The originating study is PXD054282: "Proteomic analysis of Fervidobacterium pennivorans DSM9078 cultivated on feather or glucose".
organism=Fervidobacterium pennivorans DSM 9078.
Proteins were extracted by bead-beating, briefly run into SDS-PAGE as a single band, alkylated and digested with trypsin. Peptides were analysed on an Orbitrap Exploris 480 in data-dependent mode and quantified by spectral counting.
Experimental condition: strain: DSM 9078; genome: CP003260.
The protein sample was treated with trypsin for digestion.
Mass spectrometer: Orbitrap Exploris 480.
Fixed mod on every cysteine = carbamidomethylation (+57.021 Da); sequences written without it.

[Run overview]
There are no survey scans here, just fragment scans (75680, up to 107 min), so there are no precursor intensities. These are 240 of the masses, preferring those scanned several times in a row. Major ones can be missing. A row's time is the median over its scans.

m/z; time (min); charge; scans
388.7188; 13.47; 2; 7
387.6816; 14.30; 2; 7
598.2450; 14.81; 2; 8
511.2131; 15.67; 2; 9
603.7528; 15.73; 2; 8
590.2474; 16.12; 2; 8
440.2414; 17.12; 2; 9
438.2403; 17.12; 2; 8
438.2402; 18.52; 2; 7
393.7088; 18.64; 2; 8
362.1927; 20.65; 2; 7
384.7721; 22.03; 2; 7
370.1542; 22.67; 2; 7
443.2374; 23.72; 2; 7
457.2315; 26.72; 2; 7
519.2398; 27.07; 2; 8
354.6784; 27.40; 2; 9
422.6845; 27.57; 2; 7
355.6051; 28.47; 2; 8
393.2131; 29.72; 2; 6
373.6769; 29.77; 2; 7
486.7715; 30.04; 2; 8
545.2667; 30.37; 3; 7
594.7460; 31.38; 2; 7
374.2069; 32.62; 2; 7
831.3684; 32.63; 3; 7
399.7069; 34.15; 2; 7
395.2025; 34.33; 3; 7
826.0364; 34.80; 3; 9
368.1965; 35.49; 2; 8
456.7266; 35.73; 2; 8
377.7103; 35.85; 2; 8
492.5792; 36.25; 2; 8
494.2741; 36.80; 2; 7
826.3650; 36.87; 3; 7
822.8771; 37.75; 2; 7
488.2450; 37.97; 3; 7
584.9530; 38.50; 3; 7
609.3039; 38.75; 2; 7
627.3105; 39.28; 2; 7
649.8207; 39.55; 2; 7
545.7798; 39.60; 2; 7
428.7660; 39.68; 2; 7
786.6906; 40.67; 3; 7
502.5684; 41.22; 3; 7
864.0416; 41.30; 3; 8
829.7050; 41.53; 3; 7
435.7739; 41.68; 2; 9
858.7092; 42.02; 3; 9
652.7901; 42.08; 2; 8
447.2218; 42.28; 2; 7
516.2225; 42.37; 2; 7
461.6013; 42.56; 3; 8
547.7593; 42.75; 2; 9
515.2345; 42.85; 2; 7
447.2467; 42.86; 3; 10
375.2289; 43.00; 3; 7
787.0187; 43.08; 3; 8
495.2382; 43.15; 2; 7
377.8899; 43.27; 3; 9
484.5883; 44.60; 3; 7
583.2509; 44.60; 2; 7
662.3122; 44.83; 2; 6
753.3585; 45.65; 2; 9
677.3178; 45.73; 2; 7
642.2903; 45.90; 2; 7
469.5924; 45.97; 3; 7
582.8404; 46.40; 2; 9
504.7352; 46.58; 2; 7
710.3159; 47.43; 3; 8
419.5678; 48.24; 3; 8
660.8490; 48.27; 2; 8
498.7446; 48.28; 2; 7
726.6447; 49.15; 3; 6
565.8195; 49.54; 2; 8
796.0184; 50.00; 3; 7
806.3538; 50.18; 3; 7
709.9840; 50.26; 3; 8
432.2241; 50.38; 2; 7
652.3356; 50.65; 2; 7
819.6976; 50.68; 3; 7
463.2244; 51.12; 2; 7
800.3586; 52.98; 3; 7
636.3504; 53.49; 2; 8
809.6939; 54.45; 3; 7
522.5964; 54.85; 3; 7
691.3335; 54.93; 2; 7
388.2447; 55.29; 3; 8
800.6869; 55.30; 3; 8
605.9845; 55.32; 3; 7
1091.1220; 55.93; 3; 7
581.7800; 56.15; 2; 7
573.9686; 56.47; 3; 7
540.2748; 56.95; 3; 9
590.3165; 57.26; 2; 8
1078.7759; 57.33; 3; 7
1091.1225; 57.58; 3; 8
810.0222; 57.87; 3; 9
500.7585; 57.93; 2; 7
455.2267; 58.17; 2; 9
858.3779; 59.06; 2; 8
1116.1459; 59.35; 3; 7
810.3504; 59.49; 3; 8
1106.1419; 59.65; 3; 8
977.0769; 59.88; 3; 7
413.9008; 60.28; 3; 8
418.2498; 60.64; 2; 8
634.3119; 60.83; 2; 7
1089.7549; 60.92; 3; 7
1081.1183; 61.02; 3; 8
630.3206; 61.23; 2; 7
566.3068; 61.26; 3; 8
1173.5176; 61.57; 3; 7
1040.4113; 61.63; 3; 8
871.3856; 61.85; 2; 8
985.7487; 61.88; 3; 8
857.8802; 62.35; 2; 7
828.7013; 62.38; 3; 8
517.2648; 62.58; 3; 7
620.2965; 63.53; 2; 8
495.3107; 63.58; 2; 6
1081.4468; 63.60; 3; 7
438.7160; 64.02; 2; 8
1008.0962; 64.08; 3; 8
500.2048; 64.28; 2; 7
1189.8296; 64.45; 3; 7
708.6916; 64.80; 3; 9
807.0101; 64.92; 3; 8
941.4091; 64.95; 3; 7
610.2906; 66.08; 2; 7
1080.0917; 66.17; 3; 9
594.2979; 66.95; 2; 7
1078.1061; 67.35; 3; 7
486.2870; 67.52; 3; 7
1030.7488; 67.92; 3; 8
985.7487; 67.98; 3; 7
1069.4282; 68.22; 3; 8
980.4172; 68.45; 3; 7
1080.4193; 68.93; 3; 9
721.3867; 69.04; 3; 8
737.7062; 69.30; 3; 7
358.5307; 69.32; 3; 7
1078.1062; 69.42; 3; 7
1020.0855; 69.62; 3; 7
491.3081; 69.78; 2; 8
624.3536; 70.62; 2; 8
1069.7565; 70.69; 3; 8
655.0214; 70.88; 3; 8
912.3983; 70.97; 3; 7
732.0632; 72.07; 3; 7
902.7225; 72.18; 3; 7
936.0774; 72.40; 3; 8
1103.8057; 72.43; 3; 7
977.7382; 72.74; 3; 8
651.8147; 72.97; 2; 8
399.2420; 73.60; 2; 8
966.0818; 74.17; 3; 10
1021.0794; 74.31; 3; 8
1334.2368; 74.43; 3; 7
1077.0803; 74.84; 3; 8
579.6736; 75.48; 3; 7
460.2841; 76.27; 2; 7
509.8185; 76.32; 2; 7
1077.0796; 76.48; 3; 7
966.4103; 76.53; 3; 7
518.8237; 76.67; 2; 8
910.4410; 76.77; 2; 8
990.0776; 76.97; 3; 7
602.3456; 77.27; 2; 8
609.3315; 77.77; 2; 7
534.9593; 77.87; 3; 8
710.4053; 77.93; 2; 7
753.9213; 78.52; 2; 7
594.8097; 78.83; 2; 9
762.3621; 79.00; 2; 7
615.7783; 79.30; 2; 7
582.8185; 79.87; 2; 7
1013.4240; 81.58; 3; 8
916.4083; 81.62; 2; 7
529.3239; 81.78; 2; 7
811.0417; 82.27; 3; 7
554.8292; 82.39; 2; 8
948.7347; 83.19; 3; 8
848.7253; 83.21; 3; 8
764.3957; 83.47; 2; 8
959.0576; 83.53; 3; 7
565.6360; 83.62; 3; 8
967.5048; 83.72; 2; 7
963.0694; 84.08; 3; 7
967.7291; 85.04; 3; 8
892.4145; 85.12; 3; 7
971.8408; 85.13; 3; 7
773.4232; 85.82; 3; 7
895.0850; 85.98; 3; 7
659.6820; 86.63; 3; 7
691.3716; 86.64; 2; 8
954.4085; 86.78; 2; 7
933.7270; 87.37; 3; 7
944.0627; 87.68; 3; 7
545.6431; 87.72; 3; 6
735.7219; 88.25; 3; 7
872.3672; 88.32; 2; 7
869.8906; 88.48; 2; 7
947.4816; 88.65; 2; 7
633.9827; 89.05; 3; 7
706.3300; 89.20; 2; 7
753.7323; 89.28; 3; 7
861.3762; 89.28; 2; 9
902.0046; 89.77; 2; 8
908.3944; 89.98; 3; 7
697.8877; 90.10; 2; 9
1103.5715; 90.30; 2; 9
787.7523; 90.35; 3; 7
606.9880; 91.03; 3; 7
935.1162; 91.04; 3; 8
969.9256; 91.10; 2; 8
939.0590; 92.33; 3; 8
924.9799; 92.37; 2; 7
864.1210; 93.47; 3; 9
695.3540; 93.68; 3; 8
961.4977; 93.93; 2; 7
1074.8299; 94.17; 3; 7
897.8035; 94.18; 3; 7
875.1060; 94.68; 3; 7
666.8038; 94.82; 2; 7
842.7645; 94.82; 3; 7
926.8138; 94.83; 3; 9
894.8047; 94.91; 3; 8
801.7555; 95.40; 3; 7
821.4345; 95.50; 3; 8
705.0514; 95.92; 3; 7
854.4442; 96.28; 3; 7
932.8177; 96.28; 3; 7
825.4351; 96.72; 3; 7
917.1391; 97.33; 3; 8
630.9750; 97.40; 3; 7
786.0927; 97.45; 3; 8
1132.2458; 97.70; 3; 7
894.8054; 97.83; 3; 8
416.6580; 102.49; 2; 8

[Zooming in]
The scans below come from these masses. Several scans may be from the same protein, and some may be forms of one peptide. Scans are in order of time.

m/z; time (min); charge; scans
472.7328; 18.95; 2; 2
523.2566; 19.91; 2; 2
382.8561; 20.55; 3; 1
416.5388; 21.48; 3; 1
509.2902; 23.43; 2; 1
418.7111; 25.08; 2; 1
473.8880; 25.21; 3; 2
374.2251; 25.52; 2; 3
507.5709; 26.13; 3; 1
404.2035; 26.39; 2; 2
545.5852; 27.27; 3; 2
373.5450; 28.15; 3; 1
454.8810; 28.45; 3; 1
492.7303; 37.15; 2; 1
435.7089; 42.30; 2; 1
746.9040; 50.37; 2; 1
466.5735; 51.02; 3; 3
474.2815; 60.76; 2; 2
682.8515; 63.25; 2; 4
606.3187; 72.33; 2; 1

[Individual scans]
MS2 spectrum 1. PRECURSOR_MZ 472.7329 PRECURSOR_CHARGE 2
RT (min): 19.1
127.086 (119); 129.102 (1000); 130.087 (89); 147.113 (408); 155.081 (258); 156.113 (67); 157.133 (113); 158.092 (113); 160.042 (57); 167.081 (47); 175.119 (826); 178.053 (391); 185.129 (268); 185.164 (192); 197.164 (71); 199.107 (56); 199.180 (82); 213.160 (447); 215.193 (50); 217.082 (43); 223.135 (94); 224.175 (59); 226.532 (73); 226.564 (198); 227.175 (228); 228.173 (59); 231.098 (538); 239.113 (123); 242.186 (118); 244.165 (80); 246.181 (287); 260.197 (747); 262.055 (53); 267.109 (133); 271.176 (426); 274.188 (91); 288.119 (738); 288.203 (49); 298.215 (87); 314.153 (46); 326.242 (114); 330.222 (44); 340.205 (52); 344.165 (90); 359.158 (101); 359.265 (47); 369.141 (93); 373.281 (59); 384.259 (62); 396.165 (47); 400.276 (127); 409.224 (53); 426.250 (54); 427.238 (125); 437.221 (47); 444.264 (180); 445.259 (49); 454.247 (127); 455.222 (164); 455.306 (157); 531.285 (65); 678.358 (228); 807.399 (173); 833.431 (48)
Matched peaks:
m/z 158.092: y1-NH3
m/z 175.119: y1
m/z 239.113: a2
m/z 267.109: b2
m/z 274.188: y2
m/z 396.165: b3-H2O
m/z 531.285: y5
m/z 678.358: y6
m/z 807.399: y7
Plausible peptides: {"HEFGAEVR": 0.98}

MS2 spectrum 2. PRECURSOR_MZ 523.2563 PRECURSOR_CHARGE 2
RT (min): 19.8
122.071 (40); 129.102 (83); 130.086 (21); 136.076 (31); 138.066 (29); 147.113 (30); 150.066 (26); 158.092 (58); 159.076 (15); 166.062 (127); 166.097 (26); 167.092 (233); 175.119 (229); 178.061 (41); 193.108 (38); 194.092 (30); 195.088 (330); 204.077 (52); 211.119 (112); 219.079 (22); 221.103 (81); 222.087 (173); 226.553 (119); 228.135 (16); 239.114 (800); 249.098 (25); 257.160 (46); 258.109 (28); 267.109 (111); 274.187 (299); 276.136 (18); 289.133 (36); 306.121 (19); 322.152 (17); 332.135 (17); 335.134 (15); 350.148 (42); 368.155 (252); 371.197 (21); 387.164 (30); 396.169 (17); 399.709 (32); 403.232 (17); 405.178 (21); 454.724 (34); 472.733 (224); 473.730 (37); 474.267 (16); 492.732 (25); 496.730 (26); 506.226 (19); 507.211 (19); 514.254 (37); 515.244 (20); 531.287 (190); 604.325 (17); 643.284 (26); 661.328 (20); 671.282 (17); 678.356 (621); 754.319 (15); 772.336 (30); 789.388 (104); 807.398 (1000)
Against scan 1, the neutral mass is about 101.05 Da heavier. Shared peaks include scan 1's y1, y2, y5, y6 and y7. Moved by the same mass: that scan's b2 to 368.155 (b3 here).
Matched peaks:
m/z 158.092: y1-NH3
m/z 175.119: y1
m/z 211.119: a2
m/z 221.103: b2-H2O
m/z 239.114: b2
m/z 249.098: int HE-H2O
m/z 257.160: y2-NH3
m/z 258.109: int GAE
m/z 267.109: int HE
m/z 274.187: y2
m/z 276.136: int FGA
m/z 350.148: b3-H2O
m/z 368.155: b3
m/z 403.232: y3
m/z 405.178: int EFGA
m/z 472.733: y8^2+
m/z 474.267: y4
m/z 514.254: prec-H2O^2+
m/z 531.287: y5
m/z 643.284: b6
m/z 661.328: y6-NH3
m/z 678.356: y6
m/z 754.319: b7-H2O
m/z 789.388: y7-H2O
m/z 807.398: y7
Plausible peptides: {"THEFGAEVR": 0.99}

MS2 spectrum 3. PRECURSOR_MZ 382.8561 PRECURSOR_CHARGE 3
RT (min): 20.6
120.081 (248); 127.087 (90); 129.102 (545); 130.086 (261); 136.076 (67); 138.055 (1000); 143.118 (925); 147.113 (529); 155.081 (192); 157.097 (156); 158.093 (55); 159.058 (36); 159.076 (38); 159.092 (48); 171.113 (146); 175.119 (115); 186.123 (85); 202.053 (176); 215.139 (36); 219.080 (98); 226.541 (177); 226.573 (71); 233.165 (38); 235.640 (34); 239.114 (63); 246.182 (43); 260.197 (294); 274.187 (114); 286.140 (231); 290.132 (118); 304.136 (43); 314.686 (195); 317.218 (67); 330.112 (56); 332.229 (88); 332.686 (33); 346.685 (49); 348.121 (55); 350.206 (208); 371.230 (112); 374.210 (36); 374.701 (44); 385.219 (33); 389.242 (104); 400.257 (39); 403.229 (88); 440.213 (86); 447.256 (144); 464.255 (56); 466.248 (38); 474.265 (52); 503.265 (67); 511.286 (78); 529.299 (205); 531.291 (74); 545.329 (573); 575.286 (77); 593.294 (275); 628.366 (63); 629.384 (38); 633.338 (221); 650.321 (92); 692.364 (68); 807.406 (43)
Relative to scan 2, this peptide measures about 101.05 Da heavier. Shared peaks include scan 2's y1, y2, y3, y4, y5 and y7.
Matched peaks:
m/z 120.081: imm. F
m/z 158.093: y1-NH3
m/z 175.119: y1
m/z 274.187: y2
m/z 385.219: y3-H2O
m/z 403.229: y3
m/z 474.265: y4
m/z 531.291: y5
m/z 807.406: y7
Plausible peptides: {"TTHEFGAEVR": 0.90}

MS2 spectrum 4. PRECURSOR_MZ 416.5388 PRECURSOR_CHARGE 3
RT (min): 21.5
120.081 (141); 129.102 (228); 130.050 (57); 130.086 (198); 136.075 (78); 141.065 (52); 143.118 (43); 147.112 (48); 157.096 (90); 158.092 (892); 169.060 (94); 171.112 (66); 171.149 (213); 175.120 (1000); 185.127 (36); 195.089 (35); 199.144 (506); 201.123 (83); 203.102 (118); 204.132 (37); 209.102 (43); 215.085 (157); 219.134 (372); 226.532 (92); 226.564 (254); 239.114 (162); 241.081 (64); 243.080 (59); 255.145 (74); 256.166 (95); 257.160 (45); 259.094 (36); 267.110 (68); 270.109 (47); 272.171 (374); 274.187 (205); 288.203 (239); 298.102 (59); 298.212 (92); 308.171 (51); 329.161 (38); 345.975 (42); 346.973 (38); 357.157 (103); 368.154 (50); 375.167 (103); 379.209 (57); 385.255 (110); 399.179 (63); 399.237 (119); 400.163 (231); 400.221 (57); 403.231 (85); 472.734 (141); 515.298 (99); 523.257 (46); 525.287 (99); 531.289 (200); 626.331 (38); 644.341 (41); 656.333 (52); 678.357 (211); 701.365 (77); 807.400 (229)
Against scan 3, this peptide measures about 101.05 Da heavier. Recurring here: scan 3's y1, y2, y3, y5 and y7.
Matched peaks:
m/z 120.081: imm. F
m/z 158.092: y1-NH3
m/z 175.120: y1
m/z 203.102: b2
m/z 257.160: y2-NH3
m/z 274.187: y2
m/z 368.154: int THE
m/z 403.231: y3
m/z 472.734: y8^2+
m/z 523.257: y9^2+
m/z 531.289: y5
m/z 678.357: y6
m/z 807.400: y7
Plausible peptides: {"TTTHEFGAEVR": 0.99}

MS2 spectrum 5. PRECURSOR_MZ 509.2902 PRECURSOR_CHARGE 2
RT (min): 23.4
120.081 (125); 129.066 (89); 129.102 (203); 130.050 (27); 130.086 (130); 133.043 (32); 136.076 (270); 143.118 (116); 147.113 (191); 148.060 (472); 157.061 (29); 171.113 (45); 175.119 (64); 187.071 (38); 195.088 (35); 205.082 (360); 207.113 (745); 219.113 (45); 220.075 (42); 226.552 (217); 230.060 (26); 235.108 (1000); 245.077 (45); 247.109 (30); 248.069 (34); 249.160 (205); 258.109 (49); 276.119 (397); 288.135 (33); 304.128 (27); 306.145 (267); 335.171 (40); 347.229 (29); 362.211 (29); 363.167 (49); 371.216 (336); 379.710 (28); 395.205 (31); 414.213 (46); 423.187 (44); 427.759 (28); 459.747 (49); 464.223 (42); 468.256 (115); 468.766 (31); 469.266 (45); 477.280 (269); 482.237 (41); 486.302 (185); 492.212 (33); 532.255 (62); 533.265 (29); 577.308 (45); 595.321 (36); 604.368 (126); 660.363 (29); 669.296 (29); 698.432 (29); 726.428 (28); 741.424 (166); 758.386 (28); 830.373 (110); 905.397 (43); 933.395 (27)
Matched peaks:
m/z 129.102: y1-H2O
m/z 130.086: y1-NH3
m/z 136.076: imm. Y
m/z 147.113: y1
m/z 249.160: a2
m/z 347.229: y3
m/z 362.211: y7-H2O^2+
m/z 371.216: y7^2+
m/z 395.205: int HGTV
m/z 414.213: b3
m/z 427.759: y8^2+
m/z 604.368: y6
m/z 741.424: y7
m/z 758.386: b7
Plausible peptides: {"YIHGTVSIK": 0.99}

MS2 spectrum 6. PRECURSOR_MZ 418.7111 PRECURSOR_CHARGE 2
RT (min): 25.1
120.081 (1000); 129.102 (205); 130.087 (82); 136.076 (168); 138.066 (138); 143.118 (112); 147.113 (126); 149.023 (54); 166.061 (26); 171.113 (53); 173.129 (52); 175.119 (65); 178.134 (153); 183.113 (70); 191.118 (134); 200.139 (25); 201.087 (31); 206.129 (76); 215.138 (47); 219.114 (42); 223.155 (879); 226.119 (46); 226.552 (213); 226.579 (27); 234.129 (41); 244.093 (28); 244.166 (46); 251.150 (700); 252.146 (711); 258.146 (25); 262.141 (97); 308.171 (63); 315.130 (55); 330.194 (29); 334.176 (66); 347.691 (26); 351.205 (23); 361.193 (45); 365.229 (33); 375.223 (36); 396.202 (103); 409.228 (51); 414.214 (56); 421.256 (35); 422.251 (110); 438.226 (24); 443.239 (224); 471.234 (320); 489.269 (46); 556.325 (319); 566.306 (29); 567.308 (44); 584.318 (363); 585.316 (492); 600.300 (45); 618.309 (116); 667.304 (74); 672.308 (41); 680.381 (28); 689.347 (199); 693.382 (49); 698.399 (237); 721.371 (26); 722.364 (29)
Matched peaks:
m/z 120.081: imm. F
m/z 129.102: y1-H2O
m/z 130.087: y1-NH3
m/z 147.113: y1
m/z 191.118: a2
m/z 219.114: b2
m/z 262.141: y2
m/z 315.130: int AEN
m/z 375.223: y3
m/z 489.269: y4
m/z 600.300: y5-H2O
m/z 618.309: y5
m/z 672.308: b6-H2O
m/z 689.347: y6
Plausible peptides: {"FAENLDK": 0.99}

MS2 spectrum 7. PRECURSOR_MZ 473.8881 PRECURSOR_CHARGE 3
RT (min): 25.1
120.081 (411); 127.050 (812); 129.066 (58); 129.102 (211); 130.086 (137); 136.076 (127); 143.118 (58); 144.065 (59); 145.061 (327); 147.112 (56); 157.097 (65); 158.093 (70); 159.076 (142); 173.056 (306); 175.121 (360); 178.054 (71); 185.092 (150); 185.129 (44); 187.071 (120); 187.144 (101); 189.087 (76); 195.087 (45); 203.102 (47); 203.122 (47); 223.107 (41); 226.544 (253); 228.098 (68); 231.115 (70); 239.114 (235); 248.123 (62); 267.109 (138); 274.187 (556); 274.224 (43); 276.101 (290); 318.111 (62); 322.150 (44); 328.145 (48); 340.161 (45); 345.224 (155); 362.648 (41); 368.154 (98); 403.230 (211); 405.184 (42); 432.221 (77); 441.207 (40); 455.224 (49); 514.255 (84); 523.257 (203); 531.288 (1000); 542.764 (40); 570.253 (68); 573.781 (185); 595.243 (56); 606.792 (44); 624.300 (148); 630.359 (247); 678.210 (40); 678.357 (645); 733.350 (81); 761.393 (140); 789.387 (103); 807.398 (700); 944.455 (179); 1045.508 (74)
Relative to scan 4, the neutral mass is about 172.05 Da heavier. Shared peaks include that scan's y1, y2, y3, y5, y6, y7 and y9^2+.
Matched peaks:
m/z 120.081: imm. F
m/z 129.066: int GA
m/z 145.061: a2
m/z 158.093: y1-NH3
m/z 173.056: b2
m/z 175.121: y1
m/z 185.092: int TT-H2O
m/z 203.102: int TT
m/z 239.114: int TH
m/z 267.109: int HE
m/z 274.187: y2
m/z 322.150: int TTH-H2O
m/z 340.161: int TTH
m/z 362.648: b7-H2O^2+
m/z 368.154: int THE
m/z 403.230: y3
m/z 441.207: int TTTH
m/z 523.257: y9^2+
m/z 531.288: y5
m/z 573.781: y10^2+
m/z 595.243: b6-H2O
m/z 624.300: y11^2+
m/z 678.357: y6
m/z 789.387: y7-H2O
m/z 807.398: y7
m/z 944.455: y8
m/z 1045.508: y9
Plausible peptides: {"GDTTTHEFGAEVR": 0.99}

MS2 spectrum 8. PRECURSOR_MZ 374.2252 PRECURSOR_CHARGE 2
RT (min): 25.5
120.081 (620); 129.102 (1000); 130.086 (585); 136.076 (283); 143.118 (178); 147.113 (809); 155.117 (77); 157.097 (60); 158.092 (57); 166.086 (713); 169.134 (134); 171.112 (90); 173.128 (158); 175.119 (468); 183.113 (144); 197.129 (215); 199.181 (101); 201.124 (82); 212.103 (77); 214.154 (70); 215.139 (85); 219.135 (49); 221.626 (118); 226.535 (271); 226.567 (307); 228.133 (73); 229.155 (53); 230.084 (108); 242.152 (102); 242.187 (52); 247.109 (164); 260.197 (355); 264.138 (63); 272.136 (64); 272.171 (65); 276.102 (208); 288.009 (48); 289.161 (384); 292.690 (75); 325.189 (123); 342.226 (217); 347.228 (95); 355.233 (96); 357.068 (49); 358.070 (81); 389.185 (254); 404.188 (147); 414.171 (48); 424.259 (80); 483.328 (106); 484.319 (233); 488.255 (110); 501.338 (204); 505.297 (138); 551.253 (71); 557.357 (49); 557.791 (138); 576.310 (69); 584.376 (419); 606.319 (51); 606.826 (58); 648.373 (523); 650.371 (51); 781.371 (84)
Matched peaks: -
Plausible peptides: none found

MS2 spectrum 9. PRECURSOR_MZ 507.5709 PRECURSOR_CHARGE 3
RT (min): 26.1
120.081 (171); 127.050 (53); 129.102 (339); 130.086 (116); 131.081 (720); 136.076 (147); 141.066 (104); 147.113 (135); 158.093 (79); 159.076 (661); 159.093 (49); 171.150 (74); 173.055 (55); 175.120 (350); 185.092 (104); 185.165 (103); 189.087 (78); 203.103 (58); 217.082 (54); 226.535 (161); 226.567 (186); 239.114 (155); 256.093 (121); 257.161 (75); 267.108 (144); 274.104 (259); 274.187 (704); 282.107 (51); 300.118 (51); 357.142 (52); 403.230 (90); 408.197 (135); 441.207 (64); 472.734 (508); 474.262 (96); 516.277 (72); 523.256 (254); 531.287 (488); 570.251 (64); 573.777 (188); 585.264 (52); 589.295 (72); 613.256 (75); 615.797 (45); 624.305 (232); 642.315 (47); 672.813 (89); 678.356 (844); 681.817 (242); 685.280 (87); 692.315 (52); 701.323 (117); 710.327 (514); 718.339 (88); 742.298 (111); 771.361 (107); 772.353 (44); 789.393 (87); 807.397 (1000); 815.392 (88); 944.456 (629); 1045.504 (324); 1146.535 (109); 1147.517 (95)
Relative to scan 7, this peptide measures about 101.05 Da heavier. The peaks in common include scan 7's y5, y6, y7, y8, y9, y9^2+, y10^2+ and y11^2+. Shifted by that mass: that scan's b2 to 274.104 (b3 here).
Matched peaks:
m/z 120.081: imm. F
m/z 131.081: a2
m/z 141.066: b2-H2O
m/z 158.093: y1-NH3
m/z 159.076: b2
m/z 173.055: int GD
m/z 175.120: y1
m/z 185.092: int TT-H2O
m/z 189.087: int DT-CO
m/z 203.103: int TT
m/z 217.082: int DT
m/z 239.114: int TH
m/z 256.093: b3-H2O
m/z 257.161: y2-NH3
m/z 267.108: int HE
m/z 274.104: b3
m/z 274.187: y2
m/z 357.142: b4-H2O
m/z 403.230: y3
m/z 441.207: int TTTH
m/z 472.734: y8^2+
m/z 474.262: y4
m/z 523.256: y9^2+
m/z 531.287: y5
m/z 573.777: y10^2+
m/z 624.305: y11^2+
m/z 672.813: y12-H2O^2+
m/z 678.356: y6
m/z 681.817: y12^2+
m/z 701.323: y13-H2O^2+
m/z 710.327: y13^2+
m/z 789.393: y7-H2O
m/z 807.397: y7
m/z 944.456: y8
m/z 1045.504: y9
Plausible peptides: {"TGDTTTHEFGAEVR": 0.99}

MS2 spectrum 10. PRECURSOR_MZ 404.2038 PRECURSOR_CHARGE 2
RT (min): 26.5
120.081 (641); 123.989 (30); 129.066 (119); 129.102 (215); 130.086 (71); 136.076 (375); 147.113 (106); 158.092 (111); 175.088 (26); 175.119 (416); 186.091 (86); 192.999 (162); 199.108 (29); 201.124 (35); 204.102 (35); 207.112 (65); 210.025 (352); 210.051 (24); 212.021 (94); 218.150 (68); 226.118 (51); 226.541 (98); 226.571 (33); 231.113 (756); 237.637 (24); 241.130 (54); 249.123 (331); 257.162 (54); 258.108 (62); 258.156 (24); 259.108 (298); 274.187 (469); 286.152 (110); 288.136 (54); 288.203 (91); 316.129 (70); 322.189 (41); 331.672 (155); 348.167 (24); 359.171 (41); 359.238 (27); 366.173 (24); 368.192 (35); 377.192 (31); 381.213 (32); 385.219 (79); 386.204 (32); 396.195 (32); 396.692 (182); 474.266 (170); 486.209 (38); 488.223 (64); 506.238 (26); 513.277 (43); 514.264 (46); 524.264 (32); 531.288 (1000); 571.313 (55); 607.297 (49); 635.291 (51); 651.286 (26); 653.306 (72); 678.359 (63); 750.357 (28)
Against scan 1, the neutral mass is about 137.06 Da lighter. Shared peaks include scan 1's y1, y2, y5 and y6.
Matched peaks:
m/z 120.081: imm. F
m/z 129.066: int GA
m/z 158.092: y1-NH3
m/z 175.119: y1
m/z 237.637: y4^2+
m/z 249.123: a2
m/z 257.162: y2-NH3
m/z 258.108: int GAE
m/z 259.108: b2-H2O
m/z 274.187: y2
m/z 316.129: b3-H2O
m/z 385.219: y3-H2O
m/z 386.204: y3-NH3
m/z 474.266: y4
m/z 513.277: y5-H2O
m/z 514.264: y5-NH3
m/z 531.288: y5
m/z 678.359: y6
Plausible peptides: {"EFGAEVR": 0.99}

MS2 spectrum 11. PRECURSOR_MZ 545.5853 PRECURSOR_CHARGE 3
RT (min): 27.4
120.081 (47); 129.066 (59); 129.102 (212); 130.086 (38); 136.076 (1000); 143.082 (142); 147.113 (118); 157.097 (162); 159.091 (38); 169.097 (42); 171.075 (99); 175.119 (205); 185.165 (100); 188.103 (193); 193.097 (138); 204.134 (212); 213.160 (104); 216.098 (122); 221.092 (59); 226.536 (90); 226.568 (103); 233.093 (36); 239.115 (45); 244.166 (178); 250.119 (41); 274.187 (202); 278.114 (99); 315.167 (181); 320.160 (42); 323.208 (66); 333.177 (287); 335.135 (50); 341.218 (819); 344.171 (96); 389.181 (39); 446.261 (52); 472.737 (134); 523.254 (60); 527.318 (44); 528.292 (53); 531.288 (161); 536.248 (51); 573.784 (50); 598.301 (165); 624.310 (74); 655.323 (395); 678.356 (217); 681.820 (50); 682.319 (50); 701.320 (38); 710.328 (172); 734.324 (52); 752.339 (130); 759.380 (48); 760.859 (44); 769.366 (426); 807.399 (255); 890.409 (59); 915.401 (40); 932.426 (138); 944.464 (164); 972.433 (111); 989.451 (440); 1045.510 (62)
Compared with scan 9, this peptide measures about 114.04 Da heavier. Shared peaks include that scan's y8, y8^2+, y9, y9^2+, y10^2+, y11^2+, y12^2+ and y13^2+.
Matched peaks:
m/z 120.081: imm. F
m/z 175.119: y1
m/z 188.103: a2
m/z 216.098: b2
m/z 274.187: y2
m/z 472.737: y8^2+
m/z 523.254: y9^2+
m/z 531.288: y5
m/z 573.784: y10^2+
m/z 624.310: y11^2+
m/z 678.356: y6
m/z 681.820: y12^2+
m/z 682.319: y12^2+ isotope
m/z 701.320: y13-H2O^2+
m/z 710.328: y13^2+
m/z 752.339: y14-NH3^2+
m/z 760.859: y14^2+
m/z 807.399: y7
m/z 944.464: y8
m/z 1045.510: y9
Plausible peptides: {"NTGDTTTHEFGAEVR": 0.99}

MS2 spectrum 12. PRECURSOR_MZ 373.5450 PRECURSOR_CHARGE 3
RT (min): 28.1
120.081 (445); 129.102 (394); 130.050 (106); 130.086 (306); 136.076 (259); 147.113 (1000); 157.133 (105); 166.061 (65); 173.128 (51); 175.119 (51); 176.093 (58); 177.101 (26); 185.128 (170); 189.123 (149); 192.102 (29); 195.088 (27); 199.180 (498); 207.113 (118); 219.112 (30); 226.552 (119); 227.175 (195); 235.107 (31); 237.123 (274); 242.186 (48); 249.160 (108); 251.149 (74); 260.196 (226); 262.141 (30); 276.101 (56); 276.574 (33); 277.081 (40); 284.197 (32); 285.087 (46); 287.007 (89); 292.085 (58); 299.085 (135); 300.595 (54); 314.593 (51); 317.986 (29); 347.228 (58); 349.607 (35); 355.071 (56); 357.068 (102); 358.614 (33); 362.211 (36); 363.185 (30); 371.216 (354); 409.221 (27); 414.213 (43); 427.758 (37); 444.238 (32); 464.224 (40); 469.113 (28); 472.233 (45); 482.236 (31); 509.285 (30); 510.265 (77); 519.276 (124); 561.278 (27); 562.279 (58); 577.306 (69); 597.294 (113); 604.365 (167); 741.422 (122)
Against scan 5, this peptide measures about 101.05 Da heavier. Recurring here: that scan's y1, y3, y6, y7, y7^2+ and y8^2+.
Matched peaks:
m/z 129.102: y1-H2O
m/z 130.086: y1-NH3
m/z 136.076: imm. Y
m/z 147.113: y1
m/z 237.123: a2
m/z 242.186: y2-H2O
m/z 260.196: y2
m/z 347.228: y3
m/z 362.211: y7-H2O^2+
m/z 371.216: y7^2+
m/z 409.221: int IHGT
m/z 414.213: int YIH
m/z 427.758: y8^2+
m/z 509.285: y9^2+
m/z 604.365: y6
m/z 741.422: y7
Plausible peptides: {"TYIHGTVSIK": 0.99}

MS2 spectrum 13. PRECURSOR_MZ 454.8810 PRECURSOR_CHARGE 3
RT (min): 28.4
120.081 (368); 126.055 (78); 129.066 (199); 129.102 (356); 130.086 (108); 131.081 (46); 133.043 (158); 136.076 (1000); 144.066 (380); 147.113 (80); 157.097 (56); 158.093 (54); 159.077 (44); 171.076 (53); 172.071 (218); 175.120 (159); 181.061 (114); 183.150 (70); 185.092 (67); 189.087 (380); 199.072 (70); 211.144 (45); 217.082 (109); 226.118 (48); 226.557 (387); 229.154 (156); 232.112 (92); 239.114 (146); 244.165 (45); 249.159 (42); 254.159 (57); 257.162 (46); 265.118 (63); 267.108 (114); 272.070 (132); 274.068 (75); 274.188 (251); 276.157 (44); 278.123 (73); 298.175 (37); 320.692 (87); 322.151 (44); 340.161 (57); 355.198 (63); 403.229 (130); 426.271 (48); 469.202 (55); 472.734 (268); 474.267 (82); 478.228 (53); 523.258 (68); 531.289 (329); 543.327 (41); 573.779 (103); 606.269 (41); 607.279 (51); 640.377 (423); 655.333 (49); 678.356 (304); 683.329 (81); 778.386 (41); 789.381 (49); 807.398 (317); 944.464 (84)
Against scan 7, the neutral mass is about 57.02 Da lighter. The peaks in common include that scan's y2, y3, y5, y6, y7, y8, y9^2+ and y10^2+.
Matched peaks:
m/z 120.081: imm. F
m/z 158.093: y1-NH3
m/z 175.120: y1
m/z 189.087: a2
m/z 199.072: b2-H2O
m/z 217.082: b2
m/z 257.162: y2-NH3
m/z 274.188: y2
m/z 322.151: int TTH-H2O
m/z 340.161: int TTH
m/z 403.229: y3
m/z 469.202: int TTHE
m/z 472.734: y8^2+
m/z 474.267: y4
m/z 523.258: y9^2+
m/z 531.289: y5
m/z 573.779: y10^2+
m/z 678.356: y6
m/z 789.381: y7-H2O
m/z 807.398: y7
m/z 944.464: y8
Plausible peptides: {"DTTTHEFGAEVR": 0.99}

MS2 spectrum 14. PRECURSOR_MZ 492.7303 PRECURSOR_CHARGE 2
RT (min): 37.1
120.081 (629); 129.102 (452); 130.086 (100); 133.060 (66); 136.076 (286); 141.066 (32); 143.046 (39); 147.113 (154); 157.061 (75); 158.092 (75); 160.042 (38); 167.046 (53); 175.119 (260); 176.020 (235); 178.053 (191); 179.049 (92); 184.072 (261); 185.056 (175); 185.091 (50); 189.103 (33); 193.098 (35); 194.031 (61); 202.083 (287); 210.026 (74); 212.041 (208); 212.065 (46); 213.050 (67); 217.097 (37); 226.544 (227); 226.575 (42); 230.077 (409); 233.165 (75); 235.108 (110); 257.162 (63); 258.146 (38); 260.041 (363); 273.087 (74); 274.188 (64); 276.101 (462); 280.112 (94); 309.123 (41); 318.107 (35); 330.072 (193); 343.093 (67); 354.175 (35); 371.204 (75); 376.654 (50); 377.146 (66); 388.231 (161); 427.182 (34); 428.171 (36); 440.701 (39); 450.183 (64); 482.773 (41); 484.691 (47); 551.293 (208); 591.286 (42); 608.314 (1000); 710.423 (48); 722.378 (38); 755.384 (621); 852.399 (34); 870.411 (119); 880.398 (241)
Matched peaks:
m/z 120.081: imm. F
m/z 136.076: imm. Y
m/z 158.092: y1-NH3
m/z 175.119: y1
m/z 202.083: a2
m/z 212.065: b2-H2O
m/z 213.050: b2-NH3
m/z 230.077: b2
m/z 257.162: y2-NH3
m/z 274.188: y2
m/z 371.204: y3-NH3
m/z 377.146: b3
m/z 388.231: y3
m/z 551.293: y4
m/z 591.286: y5-NH3
m/z 608.314: y5
m/z 755.384: y6
m/z 852.399: y7-H2O
m/z 870.411: y7
Plausible peptides: {"NDFGYNVR": 0.99}

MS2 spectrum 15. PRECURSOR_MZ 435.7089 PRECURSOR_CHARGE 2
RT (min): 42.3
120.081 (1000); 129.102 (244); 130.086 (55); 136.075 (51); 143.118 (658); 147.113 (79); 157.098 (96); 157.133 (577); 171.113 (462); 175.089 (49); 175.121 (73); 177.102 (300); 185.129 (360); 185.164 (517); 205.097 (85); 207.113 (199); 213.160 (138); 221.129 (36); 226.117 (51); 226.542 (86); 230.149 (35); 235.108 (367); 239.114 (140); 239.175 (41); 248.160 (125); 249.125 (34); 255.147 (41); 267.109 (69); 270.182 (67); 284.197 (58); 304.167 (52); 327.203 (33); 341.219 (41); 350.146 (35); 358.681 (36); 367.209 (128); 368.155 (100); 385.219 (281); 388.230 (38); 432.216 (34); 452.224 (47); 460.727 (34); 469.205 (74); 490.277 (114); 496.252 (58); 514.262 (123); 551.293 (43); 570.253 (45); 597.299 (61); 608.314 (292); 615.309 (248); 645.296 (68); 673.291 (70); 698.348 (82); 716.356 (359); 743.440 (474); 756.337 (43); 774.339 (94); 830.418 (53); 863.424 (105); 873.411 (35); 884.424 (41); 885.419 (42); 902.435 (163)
Compared with scan 14, the neutral mass is about 114.04 Da lighter. The peaks in common include that scan's y1, y3, y4 and y5.
Matched peaks:
m/z 120.081: imm. F
m/z 136.075: imm. Y
m/z 175.121: y1
m/z 235.108: a2
m/z 388.230: y3
m/z 551.293: y4
m/z 608.314: y5
Plausible peptides: {"DFGYNVR": 0.55}

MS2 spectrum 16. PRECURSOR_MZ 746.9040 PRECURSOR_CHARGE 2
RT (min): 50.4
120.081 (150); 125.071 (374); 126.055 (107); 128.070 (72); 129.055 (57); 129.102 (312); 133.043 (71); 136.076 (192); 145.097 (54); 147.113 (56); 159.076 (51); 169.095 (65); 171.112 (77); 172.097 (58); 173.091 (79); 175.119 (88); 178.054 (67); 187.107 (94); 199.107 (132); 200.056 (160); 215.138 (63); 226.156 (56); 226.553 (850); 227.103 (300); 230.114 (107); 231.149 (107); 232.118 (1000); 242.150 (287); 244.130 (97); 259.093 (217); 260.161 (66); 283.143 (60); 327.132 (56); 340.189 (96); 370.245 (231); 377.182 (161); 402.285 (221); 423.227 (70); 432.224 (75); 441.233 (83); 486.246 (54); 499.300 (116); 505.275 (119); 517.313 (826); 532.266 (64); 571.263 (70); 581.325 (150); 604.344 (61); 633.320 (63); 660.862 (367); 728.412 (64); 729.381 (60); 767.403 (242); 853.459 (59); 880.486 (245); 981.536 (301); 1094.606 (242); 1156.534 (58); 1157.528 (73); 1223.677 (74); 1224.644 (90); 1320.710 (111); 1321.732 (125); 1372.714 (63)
Matched peaks:
m/z 129.102: y1-H2O
m/z 136.076: imm. Y
m/z 145.097: a2
m/z 147.113: y1
m/z 173.091: b2
m/z 242.150: a3
m/z 340.189: int PEL
m/z 402.285: y3
m/z 441.233: int TPEL
m/z 499.300: y4-H2O
m/z 517.313: y4
m/z 604.344: y5
m/z 660.862: y11^2+
m/z 767.403: y6
m/z 880.486: y7
m/z 981.536: y8
m/z 1094.606: y9
m/z 1223.677: y10
m/z 1320.710: y11
Plausible peptides: {"ATPELTLYSDVRK": 0.99}

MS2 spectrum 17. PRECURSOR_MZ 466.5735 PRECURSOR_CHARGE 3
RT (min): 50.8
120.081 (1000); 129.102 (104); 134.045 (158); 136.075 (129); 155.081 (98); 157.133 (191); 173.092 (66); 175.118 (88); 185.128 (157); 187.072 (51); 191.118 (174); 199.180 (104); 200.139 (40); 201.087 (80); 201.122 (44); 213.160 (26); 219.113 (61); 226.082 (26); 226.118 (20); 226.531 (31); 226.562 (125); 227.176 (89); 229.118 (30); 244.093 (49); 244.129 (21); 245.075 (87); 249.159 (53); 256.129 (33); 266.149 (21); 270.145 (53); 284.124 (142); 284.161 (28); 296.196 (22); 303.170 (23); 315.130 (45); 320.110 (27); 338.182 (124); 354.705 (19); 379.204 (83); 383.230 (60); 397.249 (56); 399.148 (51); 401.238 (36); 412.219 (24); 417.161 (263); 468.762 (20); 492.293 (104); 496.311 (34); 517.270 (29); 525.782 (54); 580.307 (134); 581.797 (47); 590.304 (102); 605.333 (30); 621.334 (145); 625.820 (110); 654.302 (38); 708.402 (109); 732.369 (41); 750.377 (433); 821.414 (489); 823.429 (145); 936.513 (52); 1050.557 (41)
Compared with scan 6, the neutral mass is about 561.29 Da heavier. Recurring here: that scan's b2. Moved by the same mass: scan 6's y1 to 708.402 (y5 here), y2 to 823.429 (y6 here), y3 to 936.513 (y7 here), y4 to 1050.557 (y8 here).
Matched peaks:
m/z 120.081: imm. F
m/z 136.075: imm. Y
m/z 175.118: y1
m/z 191.118: a2
m/z 219.113: b2
m/z 315.130: int AEN
m/z 338.182: y2
m/z 354.705: y5^2+
m/z 412.219: y6^2+
m/z 468.762: y7^2+
m/z 517.270: y8-NH3^2+
m/z 525.782: y8^2+
m/z 580.307: y4
m/z 590.304: y9^2+
m/z 625.820: y10^2+
m/z 708.402: y5
m/z 823.429: y6
m/z 936.513: y7
m/z 1050.557: y8
Plausible peptides: {"FAENLDKLEYR": 0.99}

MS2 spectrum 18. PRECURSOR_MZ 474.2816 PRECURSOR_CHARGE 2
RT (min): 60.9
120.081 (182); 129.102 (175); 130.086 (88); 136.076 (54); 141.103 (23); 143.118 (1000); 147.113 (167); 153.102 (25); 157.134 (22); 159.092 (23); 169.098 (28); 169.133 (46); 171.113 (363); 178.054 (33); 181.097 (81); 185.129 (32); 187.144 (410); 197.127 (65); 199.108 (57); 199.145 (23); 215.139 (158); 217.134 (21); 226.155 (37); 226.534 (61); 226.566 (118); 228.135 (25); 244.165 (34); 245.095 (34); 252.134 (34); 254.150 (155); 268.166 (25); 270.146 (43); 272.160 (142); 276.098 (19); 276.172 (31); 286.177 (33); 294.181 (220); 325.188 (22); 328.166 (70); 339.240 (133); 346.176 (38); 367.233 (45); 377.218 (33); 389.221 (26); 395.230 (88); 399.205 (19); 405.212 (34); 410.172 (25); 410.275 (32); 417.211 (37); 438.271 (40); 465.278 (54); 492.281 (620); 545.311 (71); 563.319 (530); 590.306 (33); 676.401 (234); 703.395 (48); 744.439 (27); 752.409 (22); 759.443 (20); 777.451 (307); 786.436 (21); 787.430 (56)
Matched peaks:
m/z 120.081: imm. F
m/z 129.102: y1-H2O
m/z 130.086: y1-NH3
m/z 141.103: int AP-CO
m/z 143.118: a2
m/z 147.113: y1
m/z 153.102: b2-H2O
m/z 157.134: int LA-CO
m/z 169.098: int AP
m/z 171.113: b2
m/z 181.097: int PT-H2O
m/z 185.129: int LA
m/z 187.144: int LT-CO
m/z 197.127: int LT-H2O
m/z 199.108: int PT
m/z 215.139: int LT
m/z 244.165: a3
m/z 252.134: int APT-H2O
m/z 254.150: b3-H2O
m/z 268.166: int TLA-H2O
m/z 270.146: int APT
m/z 272.160: b3
m/z 276.172: y2-H2O
m/z 286.177: int TLA
m/z 294.181: y2
m/z 328.166: int PTF-H2O
m/z 346.176: int PTF
m/z 367.233: b4-H2O
m/z 377.218: y3-H2O
m/z 395.230: y3
m/z 417.211: int APTF
m/z 438.271: b5-H2O
m/z 465.278: prec-H2O^2+
m/z 492.281: y4
m/z 545.311: y5-H2O
m/z 563.319: y5
m/z 676.401: y6
m/z 759.443: y7-H2O
m/z 777.451: y7
Plausible peptides: {"GLTLAPTFK": 0.99}

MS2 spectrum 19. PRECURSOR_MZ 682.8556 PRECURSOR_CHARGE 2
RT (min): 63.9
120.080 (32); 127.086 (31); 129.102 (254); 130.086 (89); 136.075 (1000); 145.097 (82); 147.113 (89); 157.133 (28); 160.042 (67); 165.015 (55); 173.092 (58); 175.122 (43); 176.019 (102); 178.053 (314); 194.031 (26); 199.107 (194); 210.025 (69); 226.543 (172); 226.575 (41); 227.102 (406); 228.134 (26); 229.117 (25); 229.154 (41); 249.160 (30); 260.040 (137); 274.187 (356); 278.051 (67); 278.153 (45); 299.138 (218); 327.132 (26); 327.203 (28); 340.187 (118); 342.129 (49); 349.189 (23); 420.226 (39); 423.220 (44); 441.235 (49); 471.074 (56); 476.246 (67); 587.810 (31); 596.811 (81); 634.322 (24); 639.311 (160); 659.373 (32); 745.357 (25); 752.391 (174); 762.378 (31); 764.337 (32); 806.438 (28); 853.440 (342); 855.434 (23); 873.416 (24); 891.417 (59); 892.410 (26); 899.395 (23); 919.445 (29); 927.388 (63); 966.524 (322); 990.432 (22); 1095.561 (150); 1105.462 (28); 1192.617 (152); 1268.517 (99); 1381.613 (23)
Relative to scan 16, the neutral mass is about 128.10 Da lighter. Shared peaks include scan 16's b2. Moved by the same mass: that scan's y3 to 274.187 (y2 here), y5 to 476.246 (y4 here), y6 to 639.311 (y5 here), y7 to 752.391 (y6 here), y8 to 853.440 (y7 here).
Matched peaks:
m/z 136.075: imm. Y
m/z 145.097: a2
m/z 173.092: b2
m/z 199.107: int TP
m/z 227.102: int PE
m/z 274.187: y2
m/z 340.187: int PEL
m/z 441.235: int TPEL
m/z 476.246: y4
m/z 587.810: y10-H2O^2+
m/z 596.811: y10^2+
m/z 639.311: y5
m/z 752.391: y6
m/z 853.440: y7
m/z 966.524: y8
m/z 1095.561: y9
m/z 1192.617: y10
Plausible peptides: {"ATPELTLYSDVR": 0.99}

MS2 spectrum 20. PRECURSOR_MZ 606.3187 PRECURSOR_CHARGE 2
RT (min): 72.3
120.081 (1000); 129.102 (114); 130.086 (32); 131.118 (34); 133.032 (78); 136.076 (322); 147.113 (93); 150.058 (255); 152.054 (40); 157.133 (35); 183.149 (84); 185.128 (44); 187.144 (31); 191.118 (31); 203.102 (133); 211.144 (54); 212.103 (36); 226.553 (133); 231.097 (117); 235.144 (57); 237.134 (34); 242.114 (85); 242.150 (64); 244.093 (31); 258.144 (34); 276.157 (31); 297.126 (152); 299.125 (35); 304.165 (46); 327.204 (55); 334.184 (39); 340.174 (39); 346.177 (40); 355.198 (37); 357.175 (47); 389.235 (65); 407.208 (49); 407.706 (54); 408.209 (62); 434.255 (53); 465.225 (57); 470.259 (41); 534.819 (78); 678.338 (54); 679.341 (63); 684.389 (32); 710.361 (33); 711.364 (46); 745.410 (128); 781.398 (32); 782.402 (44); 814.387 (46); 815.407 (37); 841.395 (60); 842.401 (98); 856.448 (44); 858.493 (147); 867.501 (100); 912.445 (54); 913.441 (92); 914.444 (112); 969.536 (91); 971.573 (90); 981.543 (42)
Matched peaks:
m/z 120.081: imm. F
m/z 129.102: y1-H2O
m/z 130.086: y1-NH3
m/z 136.076: imm. Y
m/z 147.113: y1
m/z 203.102: a2
m/z 231.097: b2
m/z 346.177: int PFT
m/z 434.255: y7^2+
m/z 867.501: y7
m/z 981.543: y8
Plausible peptides: {"TENPFTLYVK": 0.25}

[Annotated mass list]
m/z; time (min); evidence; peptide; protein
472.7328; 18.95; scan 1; HEFGAEVR; Uncharacterized protein (H9UEN0)
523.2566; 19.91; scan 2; THEFGAEVR; Uncharacterized protein (H9UEN0)
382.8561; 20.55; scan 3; TTHEFGAEVR; Uncharacterized protein (H9UEN0)
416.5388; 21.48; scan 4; TTTHEFGAEVR; Uncharacterized protein (H9UEN0)
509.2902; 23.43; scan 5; YIHGTVSIK; Uncharacterized protein (H9UEN0)
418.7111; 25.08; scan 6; FAENLDK; Uncharacterized protein (H9UEN0)
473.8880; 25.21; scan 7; GDTTTHEFGAEVR; Uncharacterized protein (H9UEN0)
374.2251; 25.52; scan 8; unlabelled; -
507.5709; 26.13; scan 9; TGDTTTHEFGAEVR; Uncharacterized protein (H9UEN0)
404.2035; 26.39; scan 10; EFGAEVR; Uncharacterized protein (H9UEN0)
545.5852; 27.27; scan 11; NTGDTTTHEFGAEVR; Uncharacterized protein (H9UEN0)
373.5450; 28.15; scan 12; TYIHGTVSIK; Uncharacterized protein (H9UEN0)
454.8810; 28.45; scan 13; DTTTHEFGAEVR; Uncharacterized protein (H9UEN0)
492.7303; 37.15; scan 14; NDFGYNVR; Uncharacterized protein (H9UEN0)
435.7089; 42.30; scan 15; DFGYNVR (uncertain); Uncharacterized protein (H9UEN0), if the peptide is right
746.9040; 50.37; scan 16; ATPELTLYSDVRK; Uncharacterized protein (H9UEN0)
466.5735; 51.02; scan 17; FAENLDKLEYR; Uncharacterized protein (H9UEN0)
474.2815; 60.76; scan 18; GLTLAPTFK; Uncharacterized protein (H9UEN0)
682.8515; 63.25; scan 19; ATPELTLYSDVR; Uncharacterized protein (H9UEN0)
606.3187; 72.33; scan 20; TENPFTLYVK (only a guess); Uncharacterized protein (H9UEN0), if the peptide is right

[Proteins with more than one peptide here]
- Scans 1, 2, 3, 4, 5, 6, 7, 9, 10, 11, 12, 13, 14, 16, 17, 18 and 19: 17 peptides of Uncharacterized protein (Ferpe_1924, H9UEN0). These scans cover residues 184-198, 240-259, 365-387 and 393-400 of its 445 residues. Scans 15 and 20 may belong here too.